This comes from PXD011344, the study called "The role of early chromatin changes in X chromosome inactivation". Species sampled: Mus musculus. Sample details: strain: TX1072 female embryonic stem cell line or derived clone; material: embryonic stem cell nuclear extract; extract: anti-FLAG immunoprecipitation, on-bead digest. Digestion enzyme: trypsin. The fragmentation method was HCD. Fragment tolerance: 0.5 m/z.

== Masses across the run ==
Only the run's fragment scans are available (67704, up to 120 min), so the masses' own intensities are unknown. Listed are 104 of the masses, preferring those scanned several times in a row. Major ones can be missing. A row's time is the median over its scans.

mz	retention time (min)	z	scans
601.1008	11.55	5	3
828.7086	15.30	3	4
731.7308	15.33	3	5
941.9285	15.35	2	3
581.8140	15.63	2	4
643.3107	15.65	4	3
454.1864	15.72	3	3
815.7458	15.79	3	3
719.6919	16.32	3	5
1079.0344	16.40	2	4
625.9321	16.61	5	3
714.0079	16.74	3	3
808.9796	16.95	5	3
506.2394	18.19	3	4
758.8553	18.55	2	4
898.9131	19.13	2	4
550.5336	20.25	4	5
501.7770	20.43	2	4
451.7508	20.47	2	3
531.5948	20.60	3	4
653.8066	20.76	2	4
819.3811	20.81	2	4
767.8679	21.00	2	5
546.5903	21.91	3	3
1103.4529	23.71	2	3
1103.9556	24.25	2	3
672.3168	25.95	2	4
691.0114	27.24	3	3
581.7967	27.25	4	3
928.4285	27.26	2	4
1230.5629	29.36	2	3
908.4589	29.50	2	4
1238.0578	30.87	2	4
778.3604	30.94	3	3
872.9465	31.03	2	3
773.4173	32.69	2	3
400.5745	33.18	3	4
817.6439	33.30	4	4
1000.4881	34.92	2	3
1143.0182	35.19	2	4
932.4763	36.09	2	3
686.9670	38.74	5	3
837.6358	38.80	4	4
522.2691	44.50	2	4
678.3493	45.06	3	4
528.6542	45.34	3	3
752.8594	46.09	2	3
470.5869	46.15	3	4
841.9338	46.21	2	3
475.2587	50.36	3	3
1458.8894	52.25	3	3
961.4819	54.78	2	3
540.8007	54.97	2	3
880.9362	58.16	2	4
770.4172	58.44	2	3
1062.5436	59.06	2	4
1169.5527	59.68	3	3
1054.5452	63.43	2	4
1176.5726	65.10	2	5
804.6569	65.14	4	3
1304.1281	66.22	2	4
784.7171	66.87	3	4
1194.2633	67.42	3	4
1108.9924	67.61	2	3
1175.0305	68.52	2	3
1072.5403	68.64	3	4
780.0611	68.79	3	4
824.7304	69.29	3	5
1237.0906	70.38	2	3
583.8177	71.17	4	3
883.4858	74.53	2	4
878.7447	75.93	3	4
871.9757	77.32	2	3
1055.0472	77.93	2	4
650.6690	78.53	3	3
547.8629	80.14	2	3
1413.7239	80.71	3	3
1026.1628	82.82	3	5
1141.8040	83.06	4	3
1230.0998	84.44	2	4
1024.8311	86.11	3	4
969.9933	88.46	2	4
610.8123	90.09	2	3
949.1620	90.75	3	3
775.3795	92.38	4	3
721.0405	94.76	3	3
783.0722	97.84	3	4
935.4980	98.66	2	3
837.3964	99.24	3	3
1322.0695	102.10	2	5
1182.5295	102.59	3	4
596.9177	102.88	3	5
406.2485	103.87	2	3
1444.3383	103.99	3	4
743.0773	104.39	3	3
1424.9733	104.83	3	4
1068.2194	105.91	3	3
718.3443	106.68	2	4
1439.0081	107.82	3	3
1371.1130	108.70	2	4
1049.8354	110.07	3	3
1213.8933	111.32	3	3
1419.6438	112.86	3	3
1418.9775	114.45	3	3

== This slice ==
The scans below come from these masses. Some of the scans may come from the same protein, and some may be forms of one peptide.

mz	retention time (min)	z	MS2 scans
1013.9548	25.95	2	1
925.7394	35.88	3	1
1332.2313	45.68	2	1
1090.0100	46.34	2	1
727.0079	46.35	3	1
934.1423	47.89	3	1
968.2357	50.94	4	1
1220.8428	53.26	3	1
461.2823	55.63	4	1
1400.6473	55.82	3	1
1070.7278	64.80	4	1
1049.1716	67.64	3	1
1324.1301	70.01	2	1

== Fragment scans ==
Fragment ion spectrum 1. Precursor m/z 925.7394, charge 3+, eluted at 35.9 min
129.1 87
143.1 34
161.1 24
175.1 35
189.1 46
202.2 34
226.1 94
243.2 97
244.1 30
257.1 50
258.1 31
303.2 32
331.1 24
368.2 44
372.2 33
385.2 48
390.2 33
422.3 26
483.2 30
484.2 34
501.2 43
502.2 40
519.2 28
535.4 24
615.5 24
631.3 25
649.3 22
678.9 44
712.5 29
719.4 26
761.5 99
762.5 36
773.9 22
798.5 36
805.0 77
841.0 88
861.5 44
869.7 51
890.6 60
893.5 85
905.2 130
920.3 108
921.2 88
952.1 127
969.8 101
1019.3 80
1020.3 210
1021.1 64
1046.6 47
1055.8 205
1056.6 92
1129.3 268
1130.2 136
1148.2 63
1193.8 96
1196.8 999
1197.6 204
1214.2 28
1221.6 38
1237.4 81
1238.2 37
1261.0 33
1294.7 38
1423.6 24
Interpretation: STNSEFATEAEGQSDAMEEPNKFQK
Estimated confidence: 0.99
Ion assignments: 422.3 -> y3 | 761.5 -> y6 | 890.6 -> y7 | 1221.6 -> y10 | 1423.6 -> y12 | 712.5 -> y12++ | 905.2 -> y16++ | 969.8 -> y17++ | 1020.3 -> y18++ | 1055.8 -> y19++ | 1129.3 -> y20++ | 1193.8 -> y21++ | 1237.4 -> y22++ | 189.1 -> b2 | 303.2 -> b3 | 390.2 -> b4 | 519.2 -> b5 | 129.1 -> y1-H2O | 257.1 -> y2-H2O | 372.2 -> b4-H2O | 501.2 -> b5-H2O | 649.3 -> b6-NH3 | 719.4 -> b7-H2O | 161.1 -> a2 | 762.5 -> y6 isotope

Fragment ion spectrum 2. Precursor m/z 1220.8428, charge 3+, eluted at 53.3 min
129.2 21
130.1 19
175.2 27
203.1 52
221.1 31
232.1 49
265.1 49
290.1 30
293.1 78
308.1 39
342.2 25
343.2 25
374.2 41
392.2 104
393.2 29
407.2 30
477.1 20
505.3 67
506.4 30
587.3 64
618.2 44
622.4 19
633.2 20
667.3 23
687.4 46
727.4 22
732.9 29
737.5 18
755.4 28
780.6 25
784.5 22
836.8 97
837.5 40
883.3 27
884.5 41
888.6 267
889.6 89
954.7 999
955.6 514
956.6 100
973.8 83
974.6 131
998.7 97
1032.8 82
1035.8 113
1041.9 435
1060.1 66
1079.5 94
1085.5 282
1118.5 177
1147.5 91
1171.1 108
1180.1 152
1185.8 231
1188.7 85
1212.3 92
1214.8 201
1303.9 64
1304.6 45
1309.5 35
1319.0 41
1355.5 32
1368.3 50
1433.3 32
Interpretation: EYVLLHESSDTSELDRKEDEDDEEEEMVSDS via the M+1 peak
Estimated confidence: 0.80
Also possible: EYVLLHESSDTSELDR[+0.9840]KEDEDDEEEEMVSDS (0.05); anything else (0.15)
Either deamidation, or the instrument picked a heavier isotope.
Ion assignments (best match): 221.1 -> y2 | 308.1 -> y3 | 407.2 -> y4 | 667.3 -> y6 | 293.1 -> b2 | 392.2 -> b3 | 505.3 -> b4 | 618.2 -> b5 | 755.4 -> b6 | 884.5 -> b7 | 587.3 -> b10++ | 1188.7 -> b20++ | 1303.9 -> b22++ | 1368.3 -> b23++ | 998.7 -> b25+++ | 1041.9 -> b26+++ | 1118.5 -> b28+++ | 1147.5 -> b29+++ | 1185.8 -> b30+++ | 203.1 -> y2-H2O | 290.1 -> y3-H2O | 374.2 -> b3-H2O | 737.5 -> b6-H2O | 265.1 -> a2 | 1085.5 -> y18++ or b27+++ | 1214.8 -> precursor-H2O+++ | 393.2 -> b3 isotope | 506.4 -> b4 isotope

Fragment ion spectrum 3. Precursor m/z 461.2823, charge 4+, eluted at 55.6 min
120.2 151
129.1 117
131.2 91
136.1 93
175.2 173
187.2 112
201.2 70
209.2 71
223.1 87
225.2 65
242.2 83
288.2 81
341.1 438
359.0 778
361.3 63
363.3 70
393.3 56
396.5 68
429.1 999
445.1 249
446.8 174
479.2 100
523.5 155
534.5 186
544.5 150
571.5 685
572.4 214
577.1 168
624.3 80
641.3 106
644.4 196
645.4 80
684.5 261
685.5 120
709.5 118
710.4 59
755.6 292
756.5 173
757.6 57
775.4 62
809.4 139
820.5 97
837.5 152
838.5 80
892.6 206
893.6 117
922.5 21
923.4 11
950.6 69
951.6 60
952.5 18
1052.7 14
Interpretation: LQEIRNPVHAIGLLIR
Estimated confidence: 0.99
Ion assignments: 175.2 -> y1 | 288.2 -> y2 | 201.2 -> y3++ | 571.5 -> y5 | 684.5 -> y6 | 755.6 -> y7 | 892.6 -> y8 | 446.8 -> y8++ | 534.5 -> y14+++ | 577.1 -> y15+++ | 242.2 -> b2 | 950.6 -> b8 | 544.5 -> b9++ | 225.2 -> b2-NH3 | 572.4 -> y5 isotope | 685.5 -> y6 isotope | 756.5 -> y7 isotope | 893.6 -> y8 isotope

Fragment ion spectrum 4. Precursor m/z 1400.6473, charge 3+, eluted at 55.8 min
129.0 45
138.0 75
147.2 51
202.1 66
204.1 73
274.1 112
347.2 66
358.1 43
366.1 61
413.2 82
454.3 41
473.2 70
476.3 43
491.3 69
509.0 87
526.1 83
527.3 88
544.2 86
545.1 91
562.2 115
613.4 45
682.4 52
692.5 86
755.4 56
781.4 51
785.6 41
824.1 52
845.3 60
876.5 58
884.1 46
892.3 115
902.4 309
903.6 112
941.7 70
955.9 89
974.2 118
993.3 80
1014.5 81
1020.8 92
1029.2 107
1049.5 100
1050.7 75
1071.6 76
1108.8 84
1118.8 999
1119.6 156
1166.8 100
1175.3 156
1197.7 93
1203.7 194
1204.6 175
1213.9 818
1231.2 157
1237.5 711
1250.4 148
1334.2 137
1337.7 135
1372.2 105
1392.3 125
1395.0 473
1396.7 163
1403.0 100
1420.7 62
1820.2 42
Interpretation: SNSSDAPGEESSSETEKEIPVEQKEGAFSNFPISEETVK
Estimated confidence: 0.90
Ion assignments: 147.2 -> y1 | 347.2 -> y3 | 476.3 -> y4 | 692.5 -> y6 | 902.4 -> y8 | 1049.5 -> y9 | 955.9 -> y17++ | 1020.8 -> y18++ | 1118.8 -> y20++ | 1175.3 -> y21++ | 1820.2 -> y33++ | 1213.9 -> y33+++ | 1237.5 -> y34+++ | 202.1 -> b2 | 491.3 -> b5 | 562.2 -> b6 | 845.3 -> b9 | 129.0 -> y1-H2O | 358.1 -> b4-H2O | 473.2 -> b5-H2O | 544.2 -> b6-H2O | 545.1 -> b6-NH3 | 892.3 -> y16++ or b25+++ | 974.2 -> b10 or b19-H2O++ | 1395.0 -> precursor-H2O+++ | 903.6 -> y8 isotope | 1050.7 -> y9 isotope

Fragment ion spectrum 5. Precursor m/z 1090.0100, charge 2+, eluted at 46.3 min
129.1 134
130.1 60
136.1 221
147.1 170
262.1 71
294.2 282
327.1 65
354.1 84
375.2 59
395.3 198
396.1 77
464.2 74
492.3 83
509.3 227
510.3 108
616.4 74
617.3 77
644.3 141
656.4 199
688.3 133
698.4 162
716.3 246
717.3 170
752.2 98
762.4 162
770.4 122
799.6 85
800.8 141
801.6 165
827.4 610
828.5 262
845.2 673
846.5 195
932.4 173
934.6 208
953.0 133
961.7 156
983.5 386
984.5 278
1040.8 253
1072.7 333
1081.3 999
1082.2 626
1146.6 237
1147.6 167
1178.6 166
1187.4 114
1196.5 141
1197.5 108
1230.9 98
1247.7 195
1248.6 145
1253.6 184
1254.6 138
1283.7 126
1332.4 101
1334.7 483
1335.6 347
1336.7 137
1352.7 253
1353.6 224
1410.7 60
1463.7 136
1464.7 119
Interpretation: VGTSFSHESTYGVGNFNTFK
Estimated confidence: 0.99
Ion assignments: 147.1 -> y1 | 294.2 -> y2 | 395.3 -> y3 | 509.3 -> y4 | 656.4 -> y5 | 770.4 -> y6 | 827.4 -> y7 | 983.5 -> y9 | 1146.6 -> y10 | 1247.7 -> y11 | 1334.7 -> y12 | 1463.7 -> y13 | 961.7 -> y17++ | 1040.8 -> y19++ | 492.3 -> b5 | 716.3 -> b7 | 845.2 -> b8 | 932.4 -> b9 | 1196.5 -> b11 | 1253.6 -> b12 | 1352.7 -> b13 | 762.4 -> b15++ | 327.1 -> b4-H2O | 698.4 -> b7-H2O | 1178.6 -> b11-H2O | 464.2 -> a5 | 688.3 -> a7 | 129.1 -> a2 or y1-H2O | 1081.3 -> precursor-H2O++ | 136.1 -> immonium Y | 828.5 -> y7 isotope | 984.5 -> y9 isotope | 1147.6 -> y10 isotope | 1197.5 -> b11 isotope | 1248.6 -> y11 isotope | 1254.6 -> b12 isotope | 1335.6 -> y12 isotope | 1353.6 -> b13 isotope | 1464.7 -> y13 isotope

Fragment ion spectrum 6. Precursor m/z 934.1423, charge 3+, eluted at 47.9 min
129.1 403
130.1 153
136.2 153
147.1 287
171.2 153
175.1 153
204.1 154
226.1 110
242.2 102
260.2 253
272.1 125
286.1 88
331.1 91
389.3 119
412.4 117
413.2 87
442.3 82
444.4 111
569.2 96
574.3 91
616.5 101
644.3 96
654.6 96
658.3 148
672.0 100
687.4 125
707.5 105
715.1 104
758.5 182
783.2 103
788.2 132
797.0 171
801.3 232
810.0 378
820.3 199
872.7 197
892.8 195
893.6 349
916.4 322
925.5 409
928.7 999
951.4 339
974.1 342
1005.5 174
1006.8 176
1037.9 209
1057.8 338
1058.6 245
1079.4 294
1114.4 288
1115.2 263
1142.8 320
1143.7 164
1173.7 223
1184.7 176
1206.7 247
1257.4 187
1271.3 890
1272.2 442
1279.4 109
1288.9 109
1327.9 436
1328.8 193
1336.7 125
Interpretation: VVSENSRQELASQAERAEELGQELK
Estimated confidence: 0.99
Ion assignments: 147.1 -> y1 | 260.2 -> y2 | 389.3 -> y3 | 574.3 -> y5 | 687.4 -> y6 | 951.4 -> y17++ | 758.5 -> y20+++ | 286.1 -> b3 | 715.1 -> b13++ | 928.7 -> b17++ | 1057.8 -> b19++ | 1114.4 -> b20++ | 1206.7 -> b22++ | 1271.3 -> b23++ | 1327.9 -> b24++ | 129.1 -> y1-H2O | 242.2 -> y2-H2O | 171.2 -> a2 | 1142.8 -> b21++ or b10

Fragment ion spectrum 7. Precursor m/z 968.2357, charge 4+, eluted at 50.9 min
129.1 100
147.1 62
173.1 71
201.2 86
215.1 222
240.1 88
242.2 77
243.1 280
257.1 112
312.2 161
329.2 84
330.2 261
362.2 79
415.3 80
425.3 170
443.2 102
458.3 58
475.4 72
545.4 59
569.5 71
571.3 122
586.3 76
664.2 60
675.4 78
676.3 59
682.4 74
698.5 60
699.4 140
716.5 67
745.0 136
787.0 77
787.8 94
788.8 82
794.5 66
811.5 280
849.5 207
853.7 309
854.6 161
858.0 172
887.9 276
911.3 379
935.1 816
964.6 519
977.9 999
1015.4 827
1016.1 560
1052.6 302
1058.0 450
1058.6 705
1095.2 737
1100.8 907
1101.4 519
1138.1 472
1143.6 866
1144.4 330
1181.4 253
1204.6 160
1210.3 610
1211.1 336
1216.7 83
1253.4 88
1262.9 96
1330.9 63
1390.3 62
Interpretation: LESLQQQLQAANDARDNAQTSVTQAQQEKAELSQK
Estimated confidence: 0.99
Ion assignments: 147.1 -> y1 | 362.2 -> y3 | 475.4 -> y4 | 675.4 -> y6 | 745.0 -> y13++ | 794.5 -> y14++ | 787.8 -> y21+++ | 811.5 -> y22+++ | 849.5 -> y23+++ | 1330.9 -> y24++ | 911.3 -> y25+++ | 935.1 -> y26+++ | 977.9 -> y27+++ | 1015.4 -> y28+++ | 1058.0 -> y29+++ | 1100.8 -> y30+++ | 1143.6 -> y31+++ | 1210.3 -> y33+++ | 243.1 -> b2 | 330.2 -> b3 | 443.2 -> b4 | 571.3 -> b5 | 699.4 -> b6 | 129.1 -> y1-H2O | 257.1 -> y2-H2O | 458.3 -> y4-NH3 | 586.3 -> y5-H2O | 312.2 -> b3-H2O | 425.3 -> b4-H2O | 682.4 -> b6-NH3 | 215.1 -> a2 | 415.3 -> a4

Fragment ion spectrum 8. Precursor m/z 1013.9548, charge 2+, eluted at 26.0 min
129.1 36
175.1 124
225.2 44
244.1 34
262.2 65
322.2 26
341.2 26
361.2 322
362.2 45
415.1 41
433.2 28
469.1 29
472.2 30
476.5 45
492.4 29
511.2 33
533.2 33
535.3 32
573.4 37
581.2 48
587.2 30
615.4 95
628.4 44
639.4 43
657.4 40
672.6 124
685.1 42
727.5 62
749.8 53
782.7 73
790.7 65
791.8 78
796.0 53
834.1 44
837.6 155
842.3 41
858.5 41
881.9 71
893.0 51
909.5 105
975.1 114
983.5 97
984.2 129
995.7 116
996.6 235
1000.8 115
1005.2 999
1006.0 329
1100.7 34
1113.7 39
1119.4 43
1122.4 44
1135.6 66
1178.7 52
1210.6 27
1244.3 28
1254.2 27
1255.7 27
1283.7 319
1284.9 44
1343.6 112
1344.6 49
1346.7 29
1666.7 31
Interpretation: HSENFSWTENRYDVSR
Estimated confidence: 0.99
Ion assignments: 175.1 -> y1 | 262.2 -> y2 | 361.2 -> y3 | 639.4 -> y5 | 909.5 -> y7 | 837.6 -> y13++ | 225.2 -> b2 | 615.4 -> b5 | 1666.7 -> b13 | 244.1 -> y2-H2O | 685.1 -> b6-NH3 | 587.2 -> a5 | 1005.2 -> precursor-H2O++ | 362.2 -> y3 isotope

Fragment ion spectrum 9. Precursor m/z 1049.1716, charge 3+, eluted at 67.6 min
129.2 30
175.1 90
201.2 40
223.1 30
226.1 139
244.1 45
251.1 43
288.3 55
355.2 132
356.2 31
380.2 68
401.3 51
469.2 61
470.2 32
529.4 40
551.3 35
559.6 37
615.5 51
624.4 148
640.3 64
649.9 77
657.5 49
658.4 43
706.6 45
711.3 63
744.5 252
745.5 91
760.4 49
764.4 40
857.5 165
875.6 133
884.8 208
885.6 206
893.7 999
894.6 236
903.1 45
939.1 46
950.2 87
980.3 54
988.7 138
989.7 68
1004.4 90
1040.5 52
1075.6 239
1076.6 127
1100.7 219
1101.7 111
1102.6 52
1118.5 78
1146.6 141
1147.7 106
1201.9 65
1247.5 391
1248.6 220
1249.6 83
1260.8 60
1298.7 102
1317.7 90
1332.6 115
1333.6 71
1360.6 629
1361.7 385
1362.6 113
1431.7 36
Interpretation: DINRNFDENEIPQENGNASMISQQIIR
Estimated confidence: 0.99
Ion assignments: 175.1 -> y1 | 288.3 -> y2 | 401.3 -> y3 | 529.4 -> y4 | 657.5 -> y5 | 744.5 -> y6 | 857.5 -> y7 | 988.7 -> y8 | 1075.6 -> y9 | 1146.6 -> y10 | 1260.8 -> y11 | 1317.7 -> y12 | 1431.7 -> y13 | 893.7 -> y16++ | 950.2 -> y17++ | 760.4 -> b6 | 875.6 -> b7 | 1004.4 -> b8 | 1118.5 -> b9 | 1247.5 -> b10 | 624.4 -> b10++ | 1360.6 -> b11 | 640.3 -> y5-NH3 | 1332.6 -> a11 | 745.5 -> y6 isotope | 989.7 -> y8 isotope | 1076.6 -> y9 isotope | 1147.7 -> y10 isotope | 1248.6 -> b10 isotope | 1361.7 -> b11 isotope

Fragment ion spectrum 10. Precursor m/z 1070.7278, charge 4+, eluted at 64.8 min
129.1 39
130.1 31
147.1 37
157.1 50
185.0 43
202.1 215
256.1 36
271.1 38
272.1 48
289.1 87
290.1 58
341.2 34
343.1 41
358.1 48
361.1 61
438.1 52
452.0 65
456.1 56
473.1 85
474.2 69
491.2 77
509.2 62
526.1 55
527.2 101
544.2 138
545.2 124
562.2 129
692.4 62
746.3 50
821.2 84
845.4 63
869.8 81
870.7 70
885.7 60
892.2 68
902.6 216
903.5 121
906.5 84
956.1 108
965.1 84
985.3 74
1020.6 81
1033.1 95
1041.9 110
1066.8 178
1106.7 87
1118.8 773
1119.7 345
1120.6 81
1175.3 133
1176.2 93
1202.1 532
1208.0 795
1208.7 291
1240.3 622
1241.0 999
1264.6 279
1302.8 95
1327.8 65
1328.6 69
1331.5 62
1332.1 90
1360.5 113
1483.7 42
Interpretation: SNSSDAPGEES[+79.9663]SSETEKEIPVEQKEGAFSNFPISEETVK
Estimated confidence: 0.25
Also possible: SNSSDAPGEESSS[+79.9663]ETEKEIPVEQKEGAFSNFPISEETVK (0.25); SNSSDAPGEESS[+79.9663]SETEKEIPVEQKEGAFSNFPISEETVK (0.25); SNSSDAPGEESSSET[+79.9663]EKEIPVEQKEGAFSNFPISEETVK (0.10); anything else (0.15)
Too few site-determining ions to place the modification firmly.
Ion assignments (best match): 147.1 -> y1 | 692.4 -> y6 | 902.6 -> y8 | 452.0 -> y8++ | 892.2 -> y16++ | 1020.6 -> y18++ | 1118.8 -> y20++ | 746.3 -> y20+++ | 1175.3 -> y21++ | 869.8 -> y23+++ | 1483.7 -> y26++ | 1331.5 -> y36+++ | 1360.5 -> y37+++ | 202.1 -> b2 | 289.1 -> b3 | 491.2 -> b5 | 562.2 -> b6 | 845.4 -> b9 | 129.1 -> y1-H2O | 1202.1 -> y32-H2O+++ | 1327.8 -> y37-H3PO4+++ | 185.0 -> b2-NH3 | 271.1 -> b3-H2O | 272.1 -> b3-NH3 | 358.1 -> b4-H2O | 473.1 -> b5-H2O | 544.2 -> b6-H2O | 1264.6 -> b24-H3PO4++ | 956.1 -> y17++ or b27-H2O+++ | 1208.0 -> y32+++ or y33-H3PO4+++ | 903.5 -> y8 isotope

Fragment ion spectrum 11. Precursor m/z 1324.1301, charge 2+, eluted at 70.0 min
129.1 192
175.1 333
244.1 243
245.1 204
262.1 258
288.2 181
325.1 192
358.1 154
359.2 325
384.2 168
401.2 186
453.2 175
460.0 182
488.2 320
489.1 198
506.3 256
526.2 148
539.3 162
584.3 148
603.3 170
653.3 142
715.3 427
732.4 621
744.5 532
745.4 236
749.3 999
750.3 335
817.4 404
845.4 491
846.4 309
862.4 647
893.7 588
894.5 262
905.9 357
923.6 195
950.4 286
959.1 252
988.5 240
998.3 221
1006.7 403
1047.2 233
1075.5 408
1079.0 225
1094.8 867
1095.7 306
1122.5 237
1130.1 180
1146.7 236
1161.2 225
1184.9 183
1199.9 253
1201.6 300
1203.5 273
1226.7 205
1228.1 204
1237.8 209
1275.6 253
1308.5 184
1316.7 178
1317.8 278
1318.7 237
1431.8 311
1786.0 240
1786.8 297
Compared with scan 9, the neutral mass is about 498.25 Da lighter. Shared peaks include scan 9's y3, y6, y8, y9, y10, y12, y13 and y16++. Shifted by that mass: scan 9's b6 to 262.1 (b2 here), b8 to 506.3 (b4 here), b10 to 749.3 (b6 here), b11 to 862.4 (b7 here).
Interpretation: NFDENEIPQENGNASMISQQIIR
Estimated confidence: 0.99
Ion assignments: 175.1 -> y1 | 288.2 -> y2 | 401.2 -> y3 | 744.5 -> y6 | 988.5 -> y8 | 1075.5 -> y9 | 1146.7 -> y10 | 1317.8 -> y12 | 1431.8 -> y13 | 1786.0 -> y16 | 893.7 -> y16++ | 262.1 -> b2 | 506.3 -> b4 | 749.3 -> b6 | 862.4 -> b7 | 244.1 -> b2-H2O | 359.2 -> b3-H2O | 488.2 -> b4-H2O | 603.3 -> b5-NH3 | 732.4 -> b6-NH3 | 845.4 -> b7-NH3 | 745.4 -> y6 isotope | 750.3 -> b6 isotope | 846.4 -> b7-NH3 isotope | 1318.7 -> y12 isotope | 1786.8 -> y16 isotope

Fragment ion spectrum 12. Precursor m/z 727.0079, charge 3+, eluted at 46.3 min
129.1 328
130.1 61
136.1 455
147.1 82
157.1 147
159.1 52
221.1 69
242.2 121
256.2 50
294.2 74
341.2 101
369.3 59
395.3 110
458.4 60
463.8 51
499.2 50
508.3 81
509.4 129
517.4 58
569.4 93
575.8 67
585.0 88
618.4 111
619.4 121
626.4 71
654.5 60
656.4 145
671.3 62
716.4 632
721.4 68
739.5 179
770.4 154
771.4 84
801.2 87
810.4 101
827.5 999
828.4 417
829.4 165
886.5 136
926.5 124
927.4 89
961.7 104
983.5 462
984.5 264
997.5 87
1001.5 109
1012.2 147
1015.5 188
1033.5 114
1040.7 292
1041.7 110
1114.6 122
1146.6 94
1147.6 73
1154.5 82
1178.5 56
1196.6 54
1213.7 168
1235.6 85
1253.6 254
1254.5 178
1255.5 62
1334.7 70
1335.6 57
The same neutral mass as scan 5, in a different charge state and at about the same time. The peaks in common include that scan's y4, y5, y6, y7, y9, y10, y17++ and y19++.
Interpretation: VGTSFSHESTYGVGNFNTFK
Estimated confidence: 0.99
Ion assignments: 147.1 -> y1 | 294.2 -> y2 | 395.3 -> y3 | 509.4 -> y4 | 656.4 -> y5 | 770.4 -> y6 | 827.5 -> y7 | 926.5 -> y8 | 463.8 -> y8++ | 983.5 -> y9 | 1146.6 -> y10 | 801.2 -> y14++ | 961.7 -> y17++ | 1012.2 -> y18++ | 1040.7 -> y19++ | 157.1 -> b2 | 716.4 -> b7 | 1033.5 -> b10 | 517.4 -> b10++ | 1196.6 -> b11 | 1253.6 -> b12 | 810.4 -> y7-NH3 | 1015.5 -> b10-H2O | 508.3 -> b10-H2O++ | 1178.5 -> b11-H2O | 1235.6 -> b12-H2O | 618.4 -> b12-H2O++ | 129.1 -> a2 or y1-H2O | 721.4 -> precursor-H2O+++ | 136.1 -> immonium Y | 771.4 -> y6 isotope | 828.4 -> y7 isotope | 927.4 -> y8 isotope | 984.5 -> y9 isotope | 1147.6 -> y10 isotope | 1254.5 -> b12 isotope

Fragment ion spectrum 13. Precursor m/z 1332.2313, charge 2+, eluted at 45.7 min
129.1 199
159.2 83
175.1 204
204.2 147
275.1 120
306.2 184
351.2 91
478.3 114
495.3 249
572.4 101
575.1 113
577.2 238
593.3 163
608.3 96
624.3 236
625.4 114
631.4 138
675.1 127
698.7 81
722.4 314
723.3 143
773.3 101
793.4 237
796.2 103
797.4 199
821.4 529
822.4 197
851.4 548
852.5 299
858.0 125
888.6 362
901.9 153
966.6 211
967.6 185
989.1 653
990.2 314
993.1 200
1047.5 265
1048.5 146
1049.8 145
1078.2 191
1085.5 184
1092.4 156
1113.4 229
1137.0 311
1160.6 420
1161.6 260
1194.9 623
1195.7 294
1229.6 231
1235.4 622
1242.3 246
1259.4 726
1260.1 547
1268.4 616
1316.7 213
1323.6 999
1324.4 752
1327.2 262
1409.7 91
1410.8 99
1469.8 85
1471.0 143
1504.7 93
Interpretation: GHRIEEVPELPLVVEDKVEGYKK
Estimated confidence: 0.90
Ion assignments: 275.1 -> y2 | 495.3 -> y4 | 624.3 -> y5 | 851.4 -> y7 | 966.6 -> y8 | 1235.4 -> y21++ | 351.2 -> b3 | 593.3 -> b5 | 722.4 -> b6 | 821.4 -> b7 | 1047.5 -> b9 | 1160.6 -> b10 | 1469.8 -> b13 | 1259.4 -> b22++ | 129.1 -> y1-H2O | 478.3 -> y4-NH3 | 793.4 -> a7 | 1229.6 -> a11 | 1323.6 -> precursor-H2O++ | 625.4 -> y5 isotope | 822.4 -> b7 isotope | 852.5 -> y7 isotope | 1048.5 -> b9 isotope | 1161.6 -> b10 isotope

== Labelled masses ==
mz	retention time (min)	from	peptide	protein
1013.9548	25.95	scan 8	HSENFSWTENRYDVSR	Gpbp1
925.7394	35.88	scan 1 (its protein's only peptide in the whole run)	STNSEFATEAEGQSDAMEEPNKFQK	Tatdn2 (rests on one peptide)
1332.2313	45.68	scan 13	GHRIEEVPELPLVVEDKVEGYKK	Rpl4
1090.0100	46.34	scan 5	VGTSFSHESTYGVGNFNTFK	Gpbp1
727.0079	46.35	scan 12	VGTSFSHESTYGVGNFNTFK	Gpbp1
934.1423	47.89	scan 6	VVSENSRQELASQAERAEELGQELK	Numa1
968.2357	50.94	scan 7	LESLQQQLQAANDARDNAQTSVTQAQQEKAELSQK	Numa1
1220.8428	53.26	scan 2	EYVLLHESSDTSELDRKEDEDDEEEEMVSDS via the M+1 peak (uncertain)	Snip1
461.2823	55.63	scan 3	LQEIRNPVHAIGLLIR	Nup160
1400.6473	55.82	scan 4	SNSSDAPGEESSSETEKEIPVEQKEGAFSNFPISEETVK	Ddx21
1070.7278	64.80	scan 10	SNSSDAPGEES[+79.9663]SSETEKEIPVEQKEGAFSNFPISEETVK (site uncertain)	Ddx21
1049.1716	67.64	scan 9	DINRNFDENEIPQENGNASMISQQIIR	Gpbp1
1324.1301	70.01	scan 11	NFDENEIPQENGNASMISQQIIR	Gpbp1

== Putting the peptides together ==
- Scans 5, 8, 9, 11 and 12: 4 peptides of Vasculin (Gpbp1, Q6NXH3). These scans cover residues 29-44, 234-253 and 342-368 of its 473 residues.
- Scans 6 and 7: 2 peptides of Nuclear mitotic apparatus protein 1 (Numa1, E9Q7G0). These scans cover residues 611-645 and 1302-1326 of its 2094 residues.